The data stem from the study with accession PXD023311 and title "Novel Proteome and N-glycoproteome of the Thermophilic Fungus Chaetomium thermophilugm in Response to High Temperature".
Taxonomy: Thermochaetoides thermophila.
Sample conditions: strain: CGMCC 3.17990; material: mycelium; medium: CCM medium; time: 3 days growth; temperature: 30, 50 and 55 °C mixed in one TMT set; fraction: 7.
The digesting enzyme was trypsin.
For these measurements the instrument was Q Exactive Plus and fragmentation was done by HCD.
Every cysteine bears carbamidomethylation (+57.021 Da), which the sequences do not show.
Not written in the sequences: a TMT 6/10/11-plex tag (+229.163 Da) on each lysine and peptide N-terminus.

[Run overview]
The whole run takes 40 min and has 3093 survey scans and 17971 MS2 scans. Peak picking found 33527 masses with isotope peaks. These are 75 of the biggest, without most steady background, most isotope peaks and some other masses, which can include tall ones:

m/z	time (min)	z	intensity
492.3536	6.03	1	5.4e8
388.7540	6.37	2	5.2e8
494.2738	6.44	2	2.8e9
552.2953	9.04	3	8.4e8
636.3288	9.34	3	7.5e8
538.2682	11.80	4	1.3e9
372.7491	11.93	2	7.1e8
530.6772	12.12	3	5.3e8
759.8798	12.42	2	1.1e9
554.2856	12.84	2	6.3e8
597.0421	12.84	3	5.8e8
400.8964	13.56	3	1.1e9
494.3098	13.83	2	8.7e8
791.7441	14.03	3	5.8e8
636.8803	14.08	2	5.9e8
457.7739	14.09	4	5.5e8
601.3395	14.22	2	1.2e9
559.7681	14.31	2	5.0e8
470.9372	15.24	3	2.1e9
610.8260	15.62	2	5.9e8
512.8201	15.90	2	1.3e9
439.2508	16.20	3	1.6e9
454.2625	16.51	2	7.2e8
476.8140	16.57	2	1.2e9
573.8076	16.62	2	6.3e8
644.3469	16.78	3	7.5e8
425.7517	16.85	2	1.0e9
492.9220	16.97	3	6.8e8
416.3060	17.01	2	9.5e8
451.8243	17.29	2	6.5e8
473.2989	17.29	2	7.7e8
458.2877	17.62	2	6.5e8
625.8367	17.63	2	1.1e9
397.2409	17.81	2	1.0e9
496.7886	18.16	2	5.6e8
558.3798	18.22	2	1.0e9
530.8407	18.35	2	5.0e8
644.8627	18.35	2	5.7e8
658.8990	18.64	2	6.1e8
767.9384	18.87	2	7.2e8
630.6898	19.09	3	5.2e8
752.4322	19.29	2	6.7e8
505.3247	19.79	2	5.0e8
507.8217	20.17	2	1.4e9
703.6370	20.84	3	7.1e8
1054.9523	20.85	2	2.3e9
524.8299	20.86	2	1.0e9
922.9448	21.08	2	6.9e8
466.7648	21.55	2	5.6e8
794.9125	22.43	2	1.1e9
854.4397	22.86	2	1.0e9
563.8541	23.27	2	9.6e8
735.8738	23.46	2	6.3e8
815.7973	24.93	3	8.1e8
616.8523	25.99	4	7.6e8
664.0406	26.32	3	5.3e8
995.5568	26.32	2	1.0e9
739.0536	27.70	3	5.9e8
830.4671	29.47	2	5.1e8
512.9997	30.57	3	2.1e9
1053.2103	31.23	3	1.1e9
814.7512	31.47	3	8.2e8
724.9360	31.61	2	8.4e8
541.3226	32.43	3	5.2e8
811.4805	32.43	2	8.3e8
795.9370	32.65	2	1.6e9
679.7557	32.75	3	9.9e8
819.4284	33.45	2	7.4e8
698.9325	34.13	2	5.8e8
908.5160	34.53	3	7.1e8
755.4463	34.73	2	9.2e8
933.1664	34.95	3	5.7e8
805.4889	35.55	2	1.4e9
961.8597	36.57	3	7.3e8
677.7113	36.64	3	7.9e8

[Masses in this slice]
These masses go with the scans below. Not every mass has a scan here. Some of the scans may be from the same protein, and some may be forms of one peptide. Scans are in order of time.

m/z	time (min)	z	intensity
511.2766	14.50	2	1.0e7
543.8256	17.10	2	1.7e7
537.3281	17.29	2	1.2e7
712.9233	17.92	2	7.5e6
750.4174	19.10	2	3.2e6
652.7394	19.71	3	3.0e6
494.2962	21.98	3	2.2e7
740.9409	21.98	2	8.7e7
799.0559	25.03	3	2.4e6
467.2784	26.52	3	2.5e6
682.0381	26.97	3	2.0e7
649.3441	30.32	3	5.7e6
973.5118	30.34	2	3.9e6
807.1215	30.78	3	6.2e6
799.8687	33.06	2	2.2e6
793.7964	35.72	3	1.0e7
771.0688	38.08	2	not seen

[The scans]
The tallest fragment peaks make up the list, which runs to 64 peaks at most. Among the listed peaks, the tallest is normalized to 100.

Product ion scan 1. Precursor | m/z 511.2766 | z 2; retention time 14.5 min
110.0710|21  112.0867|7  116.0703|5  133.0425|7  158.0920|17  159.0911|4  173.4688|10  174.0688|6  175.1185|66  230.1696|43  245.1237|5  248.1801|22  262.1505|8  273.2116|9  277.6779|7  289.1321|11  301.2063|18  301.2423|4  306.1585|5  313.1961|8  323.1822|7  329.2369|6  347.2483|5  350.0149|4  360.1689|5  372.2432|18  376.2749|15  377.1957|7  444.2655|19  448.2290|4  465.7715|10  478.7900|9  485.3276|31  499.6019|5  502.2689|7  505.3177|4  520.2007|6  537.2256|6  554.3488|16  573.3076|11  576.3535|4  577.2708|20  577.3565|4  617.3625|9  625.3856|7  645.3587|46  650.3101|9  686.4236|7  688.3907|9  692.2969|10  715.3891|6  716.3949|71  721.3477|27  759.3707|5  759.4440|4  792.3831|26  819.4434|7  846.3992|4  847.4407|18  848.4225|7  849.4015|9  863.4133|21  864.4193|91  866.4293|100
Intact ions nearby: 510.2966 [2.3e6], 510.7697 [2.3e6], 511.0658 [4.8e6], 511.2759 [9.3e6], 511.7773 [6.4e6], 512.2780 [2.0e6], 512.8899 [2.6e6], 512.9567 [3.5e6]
Peak labels: y1 = 175.1185, y2 = 306.1585, y3 = 377.1957, y4 = 537.2256, y5 = 650.3101, y6 = 721.3477, b1 = 301.2063, b2 = 372.2432, b3 = 485.3276, b4 = 645.3587, b5 = 716.3949, b6 = 847.4407, y1-NH3 = 158.0920, y2-NH3 = 289.1321, y3-NH3 = 360.1689, y4-NH3 = 520.2007, a1 = 273.2116, a4 = 617.3625, a6 = 819.4434, parent-H2O++ = 502.2689, imm(R-NH3) = 112.0867, imm(C(cam)) = 133.0425, cleaved tag = 230.1696
Putative peptide: AALCAMR
Chance of being right: 99%
Other contenders: none

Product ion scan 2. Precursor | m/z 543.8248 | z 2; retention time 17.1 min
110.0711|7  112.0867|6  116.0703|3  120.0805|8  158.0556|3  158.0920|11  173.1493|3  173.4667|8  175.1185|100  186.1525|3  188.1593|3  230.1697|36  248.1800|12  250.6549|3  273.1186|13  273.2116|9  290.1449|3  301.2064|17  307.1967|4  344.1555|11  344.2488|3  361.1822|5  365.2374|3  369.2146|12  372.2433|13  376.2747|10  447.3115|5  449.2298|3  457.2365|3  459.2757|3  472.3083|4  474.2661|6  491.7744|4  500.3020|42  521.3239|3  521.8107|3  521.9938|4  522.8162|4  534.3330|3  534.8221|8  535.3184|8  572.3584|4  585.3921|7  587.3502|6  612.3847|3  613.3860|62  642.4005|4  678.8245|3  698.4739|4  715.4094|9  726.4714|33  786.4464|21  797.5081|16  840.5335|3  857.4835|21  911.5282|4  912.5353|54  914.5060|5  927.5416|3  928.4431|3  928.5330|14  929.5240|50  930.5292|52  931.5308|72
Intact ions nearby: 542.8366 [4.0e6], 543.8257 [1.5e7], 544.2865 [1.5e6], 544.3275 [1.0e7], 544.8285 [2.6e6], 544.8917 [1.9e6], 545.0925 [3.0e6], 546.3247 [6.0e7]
Peak labels: y1 = 175.1185, y2 = 290.1449, y3 = 361.1822, y4 = 474.2661, y5 = 587.3502, y6 = 715.4094, y7 = 786.4464, b1 = 301.2064, b2 = 372.2433, b3 = 500.3020, b4 = 613.3860, b5 = 726.4714, b6 = 797.5081, b7 = 912.5353, y1-NH3 = 158.0920, y2-NH3 = 273.1186, y3-NH3 = 344.1555, y4-NH3 = 457.2365, a1 = 273.2116, a2 = 344.2488, a3 = 472.3083, a4 = 585.3921, a5 = 698.4739, parent-H2O++ = 534.8221, parent-NH3++ = 535.3184, imm(R-NH3) = 112.0867, cleaved tag = 230.1697
Putative peptide: AAQLLADR
Chance of being right: 99%
Other contenders: none

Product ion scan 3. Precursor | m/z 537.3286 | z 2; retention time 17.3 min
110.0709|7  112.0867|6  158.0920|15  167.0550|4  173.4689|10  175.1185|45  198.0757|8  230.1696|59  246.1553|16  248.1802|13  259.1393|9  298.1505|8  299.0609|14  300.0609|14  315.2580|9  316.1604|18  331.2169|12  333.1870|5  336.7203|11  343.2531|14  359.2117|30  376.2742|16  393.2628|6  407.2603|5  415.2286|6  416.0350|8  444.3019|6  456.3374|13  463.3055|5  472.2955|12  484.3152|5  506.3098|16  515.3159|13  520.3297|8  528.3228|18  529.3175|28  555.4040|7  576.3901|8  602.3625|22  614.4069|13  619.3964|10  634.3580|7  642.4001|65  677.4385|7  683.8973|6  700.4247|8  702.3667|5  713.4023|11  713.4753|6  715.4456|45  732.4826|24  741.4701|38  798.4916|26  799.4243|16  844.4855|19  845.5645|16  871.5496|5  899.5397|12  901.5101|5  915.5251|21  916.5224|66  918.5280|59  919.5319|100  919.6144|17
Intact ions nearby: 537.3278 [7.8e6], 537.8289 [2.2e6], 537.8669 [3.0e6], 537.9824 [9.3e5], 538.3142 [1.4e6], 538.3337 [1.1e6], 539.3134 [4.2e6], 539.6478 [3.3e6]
Peak labels: y1 = 175.1185, y3 = 333.1870, y6 = 602.3625, y7 = 715.4456, b1 = 359.2117, b2 = 472.2955, b3 = 529.3175, b4 = 642.4001, b5 = 741.4701, b6 = 798.4916, b7 = 899.5397, y1-NH3 = 158.0920, y2-NH3 = 259.1393, y3-NH3 = 316.1604, y4-NH3 = 415.2286, a1 = 331.2169, a2 = 444.3019, a4 = 614.4069, a5 = 713.4753, a7 = 871.5496, parent-H2O++ = 528.3228, imm(R-NH3) = 112.0867, cleaved tag = 230.1696
Putative peptide: EIGLVGTR
Chance of being right: 99%
Other contenders: none

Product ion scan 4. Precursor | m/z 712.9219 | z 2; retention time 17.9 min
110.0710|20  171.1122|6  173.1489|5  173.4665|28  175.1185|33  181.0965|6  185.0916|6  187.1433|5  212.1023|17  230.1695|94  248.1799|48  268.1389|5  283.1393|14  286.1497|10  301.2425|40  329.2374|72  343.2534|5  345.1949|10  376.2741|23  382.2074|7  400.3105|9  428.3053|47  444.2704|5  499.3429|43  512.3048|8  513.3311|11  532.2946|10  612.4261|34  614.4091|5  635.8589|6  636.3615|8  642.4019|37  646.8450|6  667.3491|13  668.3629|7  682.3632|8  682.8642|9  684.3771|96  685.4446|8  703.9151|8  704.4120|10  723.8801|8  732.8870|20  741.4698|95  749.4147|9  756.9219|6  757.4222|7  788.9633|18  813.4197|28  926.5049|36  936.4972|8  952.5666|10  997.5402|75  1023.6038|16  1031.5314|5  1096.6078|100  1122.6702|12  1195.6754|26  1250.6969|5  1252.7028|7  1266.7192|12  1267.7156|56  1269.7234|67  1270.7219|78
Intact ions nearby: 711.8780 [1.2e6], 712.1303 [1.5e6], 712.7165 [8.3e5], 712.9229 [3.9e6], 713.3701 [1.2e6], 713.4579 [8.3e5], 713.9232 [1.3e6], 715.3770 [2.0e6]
Peak labels: y1 = 175.1185, y6 = 684.3771, y7 = 813.4197, y8 = 926.5049, y9 = 997.5402, y10 = 1096.6078, b1 = 329.2374, b2 = 428.3053, b3 = 499.3429, b4 = 612.4261, b5 = 741.4698, b7 = 952.5666, b8 = 1023.6038, b9 = 1122.6702, y2-NH3 = 286.1497, y6-NH3 = 667.3491, a1 = 301.2425, a2 = 400.3105, parent-H2O++ = 703.9151, parent-NH3++ = 704.4120, internal VA = 171.1122, internal PN = 212.1023, internal PNA = 283.1393, internal PNAV = 382.2074, cleaved tag = 230.1695
Putative peptide: VVAIEPNAVQR
Chance of being right: 99%
Other contenders: none

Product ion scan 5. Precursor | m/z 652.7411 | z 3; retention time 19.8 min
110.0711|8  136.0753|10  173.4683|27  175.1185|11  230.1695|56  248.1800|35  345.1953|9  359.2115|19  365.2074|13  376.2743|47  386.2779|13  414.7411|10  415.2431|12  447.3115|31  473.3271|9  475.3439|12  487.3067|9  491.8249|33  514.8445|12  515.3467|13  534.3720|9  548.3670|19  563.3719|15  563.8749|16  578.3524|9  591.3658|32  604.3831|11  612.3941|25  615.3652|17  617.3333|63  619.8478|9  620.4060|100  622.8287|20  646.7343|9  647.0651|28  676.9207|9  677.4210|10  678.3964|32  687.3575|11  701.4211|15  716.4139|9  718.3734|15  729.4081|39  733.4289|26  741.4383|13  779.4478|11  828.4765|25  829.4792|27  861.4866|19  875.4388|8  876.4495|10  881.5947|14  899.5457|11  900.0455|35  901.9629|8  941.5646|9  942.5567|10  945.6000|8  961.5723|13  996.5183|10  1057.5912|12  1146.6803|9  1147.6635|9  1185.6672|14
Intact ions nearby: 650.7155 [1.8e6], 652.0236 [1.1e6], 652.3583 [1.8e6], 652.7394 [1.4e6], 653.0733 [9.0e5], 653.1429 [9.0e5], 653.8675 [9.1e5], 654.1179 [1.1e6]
Peak labels: y1 = 376.2743, y2 = 475.3439, y3 = 604.3831, y4 = 733.4289, y5 = 861.4866, y8 = 1185.6672, b3++ = 386.2779, b5++ = 491.8249, b6++ = 548.3670, b7++ = 612.3941, b8++ = 676.9207, b9++ = 741.4383, parent-H2O+++ = 646.7343, parent-NH3+++ = 647.0651, cleaved tag = 230.1695, b8++ M+1 = 677.4210
Putative peptide: AKLPNIQEEVK
Chance of being right: 99%
Other contenders: none

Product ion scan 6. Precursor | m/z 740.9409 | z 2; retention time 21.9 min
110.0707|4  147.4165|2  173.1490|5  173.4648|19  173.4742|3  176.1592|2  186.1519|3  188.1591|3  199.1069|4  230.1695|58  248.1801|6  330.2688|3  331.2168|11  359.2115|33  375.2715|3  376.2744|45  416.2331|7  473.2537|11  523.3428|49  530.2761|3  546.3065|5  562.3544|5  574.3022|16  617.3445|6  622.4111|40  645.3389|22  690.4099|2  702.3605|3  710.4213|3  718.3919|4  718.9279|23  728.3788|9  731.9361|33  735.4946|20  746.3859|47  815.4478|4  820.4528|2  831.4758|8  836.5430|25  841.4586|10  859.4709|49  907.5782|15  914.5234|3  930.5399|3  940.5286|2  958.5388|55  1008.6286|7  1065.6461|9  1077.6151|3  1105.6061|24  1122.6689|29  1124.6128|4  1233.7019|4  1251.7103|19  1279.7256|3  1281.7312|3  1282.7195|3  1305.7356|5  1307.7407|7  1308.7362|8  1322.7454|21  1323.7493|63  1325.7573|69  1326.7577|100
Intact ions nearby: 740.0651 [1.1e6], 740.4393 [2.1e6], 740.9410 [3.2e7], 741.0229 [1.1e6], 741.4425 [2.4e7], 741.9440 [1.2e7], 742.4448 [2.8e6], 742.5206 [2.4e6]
Peak labels: y1 = 376.2744, y2 = 523.3428, y3 = 622.4111, y4 = 735.4946, y5 = 836.5430, y6 = 907.5782, y7 = 1008.6286, y8 = 1065.6461, y9 = 1122.6689, b1 = 359.2115, b2 = 416.2331, b3 = 473.2537, b4 = 574.3022, b5 = 645.3389, b6 = 746.3859, b7 = 859.4709, b8 = 958.5388, b9 = 1105.6061, b6-H2O = 728.3788, b7-H2O = 841.4586, b8-H2O = 940.5286, a1 = 331.2168, a4 = 546.3065, a5 = 617.3445, a6 = 718.3919, a7 = 831.4758, a8 = 930.5399, a9 = 1077.6151, parent-H2O++ = 731.9361, cleaved tag = 230.1695
Putative peptide: EGGTATIVFK
Chance of being right: 99%
Other contenders: none

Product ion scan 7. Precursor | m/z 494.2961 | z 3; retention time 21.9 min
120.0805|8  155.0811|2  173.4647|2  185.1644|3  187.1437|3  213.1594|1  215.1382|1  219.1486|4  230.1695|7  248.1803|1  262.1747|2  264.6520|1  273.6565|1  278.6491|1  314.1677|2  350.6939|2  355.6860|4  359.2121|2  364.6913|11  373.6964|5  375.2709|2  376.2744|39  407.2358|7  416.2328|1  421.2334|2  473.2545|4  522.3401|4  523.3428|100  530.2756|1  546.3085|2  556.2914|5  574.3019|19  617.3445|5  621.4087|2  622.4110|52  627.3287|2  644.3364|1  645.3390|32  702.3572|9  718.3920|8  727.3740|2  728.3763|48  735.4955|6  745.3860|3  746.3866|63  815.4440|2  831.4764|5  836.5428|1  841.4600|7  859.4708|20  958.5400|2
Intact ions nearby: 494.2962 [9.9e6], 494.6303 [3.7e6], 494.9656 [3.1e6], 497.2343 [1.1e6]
The same neutral mass as scan 6, at another charge and at about the same time. The peaks in common include scan 6's b6, b7, b8, y1, y2, y3, y4 and y5.
Peak labels: y1 = 376.2744, y2 = 523.3428, y2++ = 262.1747, y3 = 622.4110, y4 = 735.4955, y5 = 836.5428, b1 = 359.2121, b2 = 416.2328, b3 = 473.2545, b4 = 574.3019, b5 = 645.3390, b6 = 746.3866, b7 = 859.4708, b8 = 958.5400, b4-H2O = 556.2914, b5-H2O = 627.3287, b6-H2O = 728.3763, b7-H2O = 841.4600, a4 = 546.3085, a5 = 617.3445, a6 = 718.3920, a7 = 831.4764, internal IV-CO = 185.1644, internal TI-CO = 187.1437, internal IV = 213.1594, internal TI = 215.1382, imm(F) = 120.0805, cleaved tag = 230.1695
Putative peptide: EGGTATIVFK
Chance of being right: 99%
Other contenders: none

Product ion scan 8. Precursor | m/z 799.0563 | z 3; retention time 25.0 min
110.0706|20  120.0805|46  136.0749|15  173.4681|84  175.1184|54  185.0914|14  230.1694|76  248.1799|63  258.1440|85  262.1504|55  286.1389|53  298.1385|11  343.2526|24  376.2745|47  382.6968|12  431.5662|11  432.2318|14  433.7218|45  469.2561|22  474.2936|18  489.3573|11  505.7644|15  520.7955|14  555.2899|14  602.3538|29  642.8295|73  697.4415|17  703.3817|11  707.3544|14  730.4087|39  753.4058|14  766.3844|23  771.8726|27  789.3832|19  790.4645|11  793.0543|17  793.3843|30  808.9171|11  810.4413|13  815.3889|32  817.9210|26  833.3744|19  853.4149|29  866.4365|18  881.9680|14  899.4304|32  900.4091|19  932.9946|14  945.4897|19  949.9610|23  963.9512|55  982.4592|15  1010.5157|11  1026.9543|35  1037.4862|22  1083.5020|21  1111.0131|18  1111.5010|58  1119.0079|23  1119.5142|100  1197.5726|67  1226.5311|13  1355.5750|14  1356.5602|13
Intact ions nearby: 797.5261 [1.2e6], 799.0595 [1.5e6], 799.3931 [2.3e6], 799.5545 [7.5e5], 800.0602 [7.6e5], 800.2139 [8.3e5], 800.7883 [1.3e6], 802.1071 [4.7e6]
Peak labels: y1 = 175.1184, y3 = 469.2561, y6 = 766.3844, y7 = 853.4149, y8 = 982.4592, y9 = 1111.5010, y10 = 1226.5311, y11 = 1355.5750, y14++ = 833.3744, y17++ = 1026.9543, b1 = 343.2526, b2 = 474.2936, b3 = 602.3538, b4 = 730.4087, b7++ = 520.7955, b9++ = 642.8295, b10++ = 707.3544, b11++ = 771.8726, b12++ = 815.3889, b14++ = 899.4304, b15++ = 963.9512, b16++ = 1037.4862, b17++ = 1111.0131, b5-NH3 = 810.4413, parent-H2O+++ = 793.0543, parent-NH3+++ = 793.3843, internal SP = 185.0914, internal PAE = 298.1385, imm(F) = 120.0805, cleaved tag = 230.1694
Putative peptide: LMQQPGREDEESPAEFFR
Chance of being right: 99%
Other contenders: none

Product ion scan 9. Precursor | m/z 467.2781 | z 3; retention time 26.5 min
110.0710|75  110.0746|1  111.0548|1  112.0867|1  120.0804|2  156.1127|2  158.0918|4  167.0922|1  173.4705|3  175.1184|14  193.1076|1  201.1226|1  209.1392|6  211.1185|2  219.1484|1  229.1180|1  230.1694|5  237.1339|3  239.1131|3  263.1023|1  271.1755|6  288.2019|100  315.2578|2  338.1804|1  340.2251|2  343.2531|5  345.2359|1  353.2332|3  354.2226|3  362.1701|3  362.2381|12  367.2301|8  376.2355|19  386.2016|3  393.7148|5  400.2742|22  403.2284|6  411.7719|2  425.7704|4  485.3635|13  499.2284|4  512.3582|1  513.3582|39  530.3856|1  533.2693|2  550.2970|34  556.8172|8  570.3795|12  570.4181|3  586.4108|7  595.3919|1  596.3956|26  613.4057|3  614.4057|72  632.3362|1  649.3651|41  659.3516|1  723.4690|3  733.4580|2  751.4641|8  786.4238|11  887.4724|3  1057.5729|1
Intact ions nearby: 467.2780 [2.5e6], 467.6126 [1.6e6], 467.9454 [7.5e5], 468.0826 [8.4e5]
Peak labels: y1 = 175.1184, y2 = 288.2019, y3 = 403.2284, y4 = 550.2970, y5 = 649.3651, y6 = 786.4238, y6++ = 393.7148, y7 = 887.4724, y9 = 1057.5729, b1 = 343.2531, b2 = 400.2742, b3 = 513.3582, b4 = 614.4057, b5 = 751.4641, b5++ = 376.2355, b6++ = 425.7704, b8++ = 556.8172, y1-NH3 = 158.0918, y2-NH3 = 271.1755, y3-NH3 = 386.2016, y4-NH3 = 533.2693, y5-NH3 = 632.3362, b4-H2O = 596.3956, b5-H2O = 733.4580, b5-H2O++ = 367.2301, a1 = 315.2578, a3 = 485.3635, a4 = 586.4108, a5 = 723.4690, internal DL-CO = 201.1226, internal HV-CO = 209.1392, internal TH-CO = 211.1185, internal DL = 229.1180, internal HV = 237.1339, internal TH = 239.1131, internal FD = 263.1023, internal THV = 338.1804, internal VFD = 362.1701, internal HVFD = 499.2284, imm(H) = 110.0710, imm(R-NH3) = 112.0867, imm(F) = 120.0804, cleaved tag = 230.1694
Putative peptide: LGITHVFDLR
Chance of being right: 99%
Other contenders: none

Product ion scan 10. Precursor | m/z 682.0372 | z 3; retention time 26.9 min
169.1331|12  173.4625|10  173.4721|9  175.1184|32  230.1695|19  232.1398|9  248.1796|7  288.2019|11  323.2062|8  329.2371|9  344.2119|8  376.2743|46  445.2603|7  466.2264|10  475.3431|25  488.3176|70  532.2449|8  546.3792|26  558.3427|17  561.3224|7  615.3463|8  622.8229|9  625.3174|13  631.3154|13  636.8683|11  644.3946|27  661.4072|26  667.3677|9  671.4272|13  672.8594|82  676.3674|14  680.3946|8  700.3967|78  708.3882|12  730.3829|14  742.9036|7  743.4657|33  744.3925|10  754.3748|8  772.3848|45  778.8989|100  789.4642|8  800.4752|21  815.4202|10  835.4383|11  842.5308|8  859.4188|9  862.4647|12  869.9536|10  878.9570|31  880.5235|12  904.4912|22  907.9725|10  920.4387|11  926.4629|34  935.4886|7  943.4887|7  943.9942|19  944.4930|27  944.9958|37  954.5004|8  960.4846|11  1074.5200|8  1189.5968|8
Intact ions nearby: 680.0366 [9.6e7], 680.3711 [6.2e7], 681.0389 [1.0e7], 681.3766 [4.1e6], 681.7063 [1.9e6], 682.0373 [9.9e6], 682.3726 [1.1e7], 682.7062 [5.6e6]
Peak labels: y1 = 175.1184, y2 = 288.2019, y4 = 488.3176, y6 = 700.3967, y7 = 815.4202, y10++ = 622.8229, b1 = 344.2119, b2 = 445.2603, b3 = 558.3427, b4 = 671.4272, b5 = 800.4752, b8++ = 615.3463, b9++ = 672.8594, b11++ = 778.8989, b12++ = 835.4383, b13++ = 878.9570, y8-NH3 = 954.5004, b13-H2O++ = 869.9536, parent-NH3+++ = 676.3674, cleaved tag = 230.1695
Putative peptide: NTILECLRDPDISIR
Chance of being right: 99%
Other contenders: none
Probable second peptide in the scan: VPFAVVGANTEVVNADGR (3+), giving y2 = 232.1398, y5 = 532.2449, y6 = 631.3154, b4 = 644.3946, y7 = 730.3829, b5 = 743.4657, b6 = 842.5308, y8 = 859.4188, y10 = 1074.5200

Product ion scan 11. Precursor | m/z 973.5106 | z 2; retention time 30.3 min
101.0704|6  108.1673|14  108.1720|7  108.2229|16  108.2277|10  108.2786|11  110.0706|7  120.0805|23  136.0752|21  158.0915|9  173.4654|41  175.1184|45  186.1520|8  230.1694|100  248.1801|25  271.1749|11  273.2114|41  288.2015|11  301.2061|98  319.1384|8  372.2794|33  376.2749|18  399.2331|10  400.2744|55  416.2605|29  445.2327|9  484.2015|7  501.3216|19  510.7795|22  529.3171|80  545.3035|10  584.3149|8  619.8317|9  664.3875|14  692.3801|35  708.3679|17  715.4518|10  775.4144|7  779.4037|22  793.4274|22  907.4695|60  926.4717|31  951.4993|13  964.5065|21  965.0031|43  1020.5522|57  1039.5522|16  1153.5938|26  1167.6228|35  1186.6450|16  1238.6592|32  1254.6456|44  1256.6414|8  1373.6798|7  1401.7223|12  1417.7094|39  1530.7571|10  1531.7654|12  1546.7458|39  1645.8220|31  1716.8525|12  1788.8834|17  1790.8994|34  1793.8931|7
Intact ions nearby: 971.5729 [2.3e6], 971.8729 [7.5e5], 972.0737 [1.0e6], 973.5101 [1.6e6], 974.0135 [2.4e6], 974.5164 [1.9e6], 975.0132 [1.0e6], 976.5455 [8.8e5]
Peak labels: y1 = 175.1184, y2 = 288.2015, y3 = 416.2605, y4 = 545.3035, y5 = 708.3679, y6 = 779.4037, y7 = 926.4717, y8 = 1039.5522, y9 = 1153.5938, y10 = 1254.6456, y11 = 1417.7094, y12 = 1546.7458, y13 = 1645.8220, b1 = 301.2061, b2 = 400.2744, b3 = 529.3171, b4 = 692.3801, b5 = 793.4274, b6 = 907.4695, b7 = 1020.5522, b8 = 1167.6228, b9 = 1238.6592, b10 = 1401.7223, b11 = 1530.7571, y1-NH3 = 158.0915, y2-NH3 = 271.1749, y3-NH3 = 399.2331, b5-H2O = 775.4144, a1 = 273.2114, a2 = 372.2794, a3 = 501.3216, a4 = 664.3875, parent-H2O++ = 964.5065, parent-NH3++ = 965.0031, imm(Q) = 101.0704, imm(F) = 120.0805, imm(Y) = 136.0752, cleaved tag = 230.1694, b11 M+1 = 1531.7654
Putative peptide: AVEYTNLFAYEQIR
Chance of being right: 99%
Other contenders: none

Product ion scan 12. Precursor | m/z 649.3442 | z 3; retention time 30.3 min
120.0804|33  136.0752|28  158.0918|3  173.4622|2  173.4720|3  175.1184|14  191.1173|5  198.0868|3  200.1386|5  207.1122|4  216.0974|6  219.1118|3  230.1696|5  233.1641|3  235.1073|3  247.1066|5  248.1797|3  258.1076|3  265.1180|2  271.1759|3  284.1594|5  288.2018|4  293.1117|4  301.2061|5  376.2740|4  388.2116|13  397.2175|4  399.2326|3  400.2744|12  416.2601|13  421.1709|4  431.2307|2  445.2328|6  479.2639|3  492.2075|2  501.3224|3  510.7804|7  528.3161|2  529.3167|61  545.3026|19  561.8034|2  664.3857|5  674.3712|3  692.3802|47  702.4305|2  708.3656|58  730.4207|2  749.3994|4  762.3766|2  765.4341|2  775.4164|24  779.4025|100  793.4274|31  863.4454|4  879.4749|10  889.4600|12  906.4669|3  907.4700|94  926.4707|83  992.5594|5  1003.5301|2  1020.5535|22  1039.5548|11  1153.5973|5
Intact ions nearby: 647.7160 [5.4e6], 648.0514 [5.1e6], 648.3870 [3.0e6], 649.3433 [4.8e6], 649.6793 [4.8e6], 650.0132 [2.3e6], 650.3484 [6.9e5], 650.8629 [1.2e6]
Same neutral mass as scan 11, in a different charge state and at about the same time. The peaks in common include scan 11's y2, y3, y4, y5, y6, y7, y8 and y9.
Peak labels: y1 = 175.1184, y2 = 288.2018, y3 = 416.2601, y4 = 545.3026, y5 = 708.3656, y6 = 779.4025, y7 = 926.4707, y8 = 1039.5548, y9 = 1153.5973, b1 = 301.2061, b2 = 400.2744, b3 = 529.3167, b4 = 692.3802, b5 = 793.4274, b6 = 907.4700, b7 = 1020.5535, y1-NH3 = 158.0918, y2-NH3 = 271.1759, y3-NH3 = 399.2326, y6-NH3 = 762.3766, b4-H2O = 674.3712, b5-H2O = 775.4164, b6-H2O = 889.4600, b7-NH3 = 1003.5301, a3 = 501.3224, a4 = 664.3857, a5 = 765.4341, a6 = 879.4749, a7 = 992.5594, internal FA-CO = 191.1173, internal TN-H2O = 198.0868, internal AY-CO = 207.1122, internal TN = 216.0974, internal FA = 219.1118, internal AY = 235.1073, internal YT-H2O = 247.1066, internal EQ = 258.1076, internal YT = 265.1180, internal EY = 293.1117, internal YEQ = 421.1709, internal AYEQ = 492.2075, imm(F) = 120.0804, imm(Y) = 136.0752, cleaved tag = 230.1696
Putative peptide: AVEYTNLFAYEQIR
Chance of being right: 99%
Other contenders: none

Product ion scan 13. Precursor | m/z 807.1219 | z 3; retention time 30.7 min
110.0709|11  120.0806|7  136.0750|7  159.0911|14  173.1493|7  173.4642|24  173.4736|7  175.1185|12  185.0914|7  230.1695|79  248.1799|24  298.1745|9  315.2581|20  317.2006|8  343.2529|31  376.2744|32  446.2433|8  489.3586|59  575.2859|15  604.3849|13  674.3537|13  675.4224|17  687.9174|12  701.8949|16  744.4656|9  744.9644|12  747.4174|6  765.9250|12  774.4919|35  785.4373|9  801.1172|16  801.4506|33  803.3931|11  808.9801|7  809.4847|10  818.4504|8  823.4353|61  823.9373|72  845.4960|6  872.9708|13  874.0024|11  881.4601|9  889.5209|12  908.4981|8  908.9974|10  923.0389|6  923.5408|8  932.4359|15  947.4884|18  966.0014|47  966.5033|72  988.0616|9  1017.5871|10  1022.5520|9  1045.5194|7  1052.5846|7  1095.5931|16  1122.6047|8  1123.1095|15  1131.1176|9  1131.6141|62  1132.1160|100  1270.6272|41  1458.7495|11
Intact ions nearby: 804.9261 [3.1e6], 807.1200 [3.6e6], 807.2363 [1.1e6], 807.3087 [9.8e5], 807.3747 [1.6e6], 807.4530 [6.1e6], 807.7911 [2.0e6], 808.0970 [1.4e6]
Peak labels: y1 = 376.2744, y2 = 489.3586, y3 = 604.3849, y4 = 675.4224, y5 = 774.4919, y6 = 889.5209, y7 = 1017.5871, y8++ = 687.9174, y9++ = 744.4656, y10++ = 808.9801, y12++ = 923.0389, b1 = 317.2006, b2 = 446.2433, b3 = 575.2859, b4 = 674.3537, b5 = 803.3931, b6 = 932.4359, b7 = 1045.5194, b8++ = 701.8949, b9++ = 765.9250, b10++ = 823.4353, b11++ = 872.9708, b12++ = 908.4981, b13++ = 966.0014, b14++ = 1022.5520, parent-H2O+++ = 801.1172, parent-NH3+++ = 801.4506, cleaved tag = 230.1695, y9++ M+1 = 744.9644, y10++ M+1 = 809.4847, b10++ M+1 = 823.9373, b12++ M+1 = 908.9974, y12++ M+1 = 923.5408, b13++ M+1 = 966.5033
Putative peptide: SEEVEELKQDVADLK
Chance of being right: 99%
Other contenders: none

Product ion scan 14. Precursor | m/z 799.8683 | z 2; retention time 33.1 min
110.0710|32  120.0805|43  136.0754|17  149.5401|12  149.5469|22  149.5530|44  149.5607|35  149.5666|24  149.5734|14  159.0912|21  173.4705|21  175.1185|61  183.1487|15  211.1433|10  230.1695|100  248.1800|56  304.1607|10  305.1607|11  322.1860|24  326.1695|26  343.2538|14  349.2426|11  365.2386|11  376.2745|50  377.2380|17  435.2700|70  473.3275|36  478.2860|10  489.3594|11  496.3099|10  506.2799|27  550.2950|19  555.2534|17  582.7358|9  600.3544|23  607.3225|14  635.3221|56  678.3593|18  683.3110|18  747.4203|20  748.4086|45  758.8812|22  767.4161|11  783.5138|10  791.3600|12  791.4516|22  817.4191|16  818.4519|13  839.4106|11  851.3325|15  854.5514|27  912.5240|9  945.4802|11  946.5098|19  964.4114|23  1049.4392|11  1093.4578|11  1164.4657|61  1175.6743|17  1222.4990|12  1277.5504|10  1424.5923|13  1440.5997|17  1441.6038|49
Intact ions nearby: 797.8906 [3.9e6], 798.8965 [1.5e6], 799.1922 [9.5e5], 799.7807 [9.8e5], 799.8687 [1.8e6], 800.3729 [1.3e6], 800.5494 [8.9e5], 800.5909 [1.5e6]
Peak labels: no assignments
Putative peptide: no confident match

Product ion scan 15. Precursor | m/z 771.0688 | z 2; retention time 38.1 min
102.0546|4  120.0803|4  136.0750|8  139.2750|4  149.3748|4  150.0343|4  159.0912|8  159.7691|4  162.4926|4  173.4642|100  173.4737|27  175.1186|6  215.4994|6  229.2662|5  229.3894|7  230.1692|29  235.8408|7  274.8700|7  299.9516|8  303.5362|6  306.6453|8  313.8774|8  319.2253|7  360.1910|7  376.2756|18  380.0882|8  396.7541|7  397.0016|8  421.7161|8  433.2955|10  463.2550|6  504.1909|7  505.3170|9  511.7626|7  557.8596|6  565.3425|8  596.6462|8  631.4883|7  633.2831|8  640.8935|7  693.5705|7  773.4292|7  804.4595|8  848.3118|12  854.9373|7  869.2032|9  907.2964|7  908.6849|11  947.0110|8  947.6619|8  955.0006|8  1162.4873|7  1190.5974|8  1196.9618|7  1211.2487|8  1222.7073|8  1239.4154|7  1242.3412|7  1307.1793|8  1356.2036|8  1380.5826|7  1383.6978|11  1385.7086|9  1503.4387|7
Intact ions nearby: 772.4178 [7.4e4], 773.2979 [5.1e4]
Peak labels: no assignments
Putative peptide: not identified

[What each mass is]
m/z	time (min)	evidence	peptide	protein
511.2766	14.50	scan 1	AALCAMR	AP-1 complex subunit gamma (G0SGW9)
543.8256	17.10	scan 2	AAQLLADR	AP-1 complex subunit gamma (G0SGW9)
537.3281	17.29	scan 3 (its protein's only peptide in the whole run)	EIGLVGTR	K Homology domain-containing protein (G0RYV2) (rests on one peptide)
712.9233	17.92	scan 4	VVAIEPNAVQR	AP-1 complex subunit gamma (G0SGW9)
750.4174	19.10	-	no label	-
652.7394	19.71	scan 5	AKLPNIQEEVK	TATA element modulatory factor 1 TATA binding domain-containing protein (G0S064)
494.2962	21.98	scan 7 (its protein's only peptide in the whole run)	EGGTATIVFK	Uncharacterized protein (G0S0A3) (rests on one peptide)
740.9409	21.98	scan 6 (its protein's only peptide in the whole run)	EGGTATIVFK	Uncharacterized protein (G0S0A3) (rests on one peptide)
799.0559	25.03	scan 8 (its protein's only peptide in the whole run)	LMQQPGREDEESPAEFFR	Phosphoribosylaminoimidazole-succinocarboxamide synthase (G0S1N0) (rests on one peptide)
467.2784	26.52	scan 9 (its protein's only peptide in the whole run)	LGITHVFDLR	Tyrosine specific protein phosphatases domain-containing protein (G0S0V5) (rests on one peptide)
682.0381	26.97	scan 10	NTILECLRDPDISIR	AP-1 complex subunit gamma (G0SGW9)
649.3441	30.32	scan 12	AVEYTNLFAYEQIR	AP-1 complex subunit gamma (G0SGW9)
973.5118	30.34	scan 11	AVEYTNLFAYEQIR	AP-1 complex subunit gamma (G0SGW9)
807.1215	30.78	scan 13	SEEVEELKQDVADLK	TATA element modulatory factor 1 TATA binding domain-containing protein (G0S064)
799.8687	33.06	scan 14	no label	-
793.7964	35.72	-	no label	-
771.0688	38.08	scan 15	no label	-

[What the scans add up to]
- Scans 1, 2, 4, 10, 11 and 12: 5 peptides of AP-1 complex subunit gamma (CTHT_0067850, G0SGW9, Chaetomium thermophilum). These scans cover residues 156-162, 178-185, 340-350, 353-367 and 572-585 of its 854 residues.
- Scans 5 and 13: 2 peptides of TATA element modulatory factor 1 TATA binding domain-containing protein (CTHT_0008890, G0S064, Chaetomium thermophilum). These scans cover residues 548-558 and 877-891 of its 903 residues.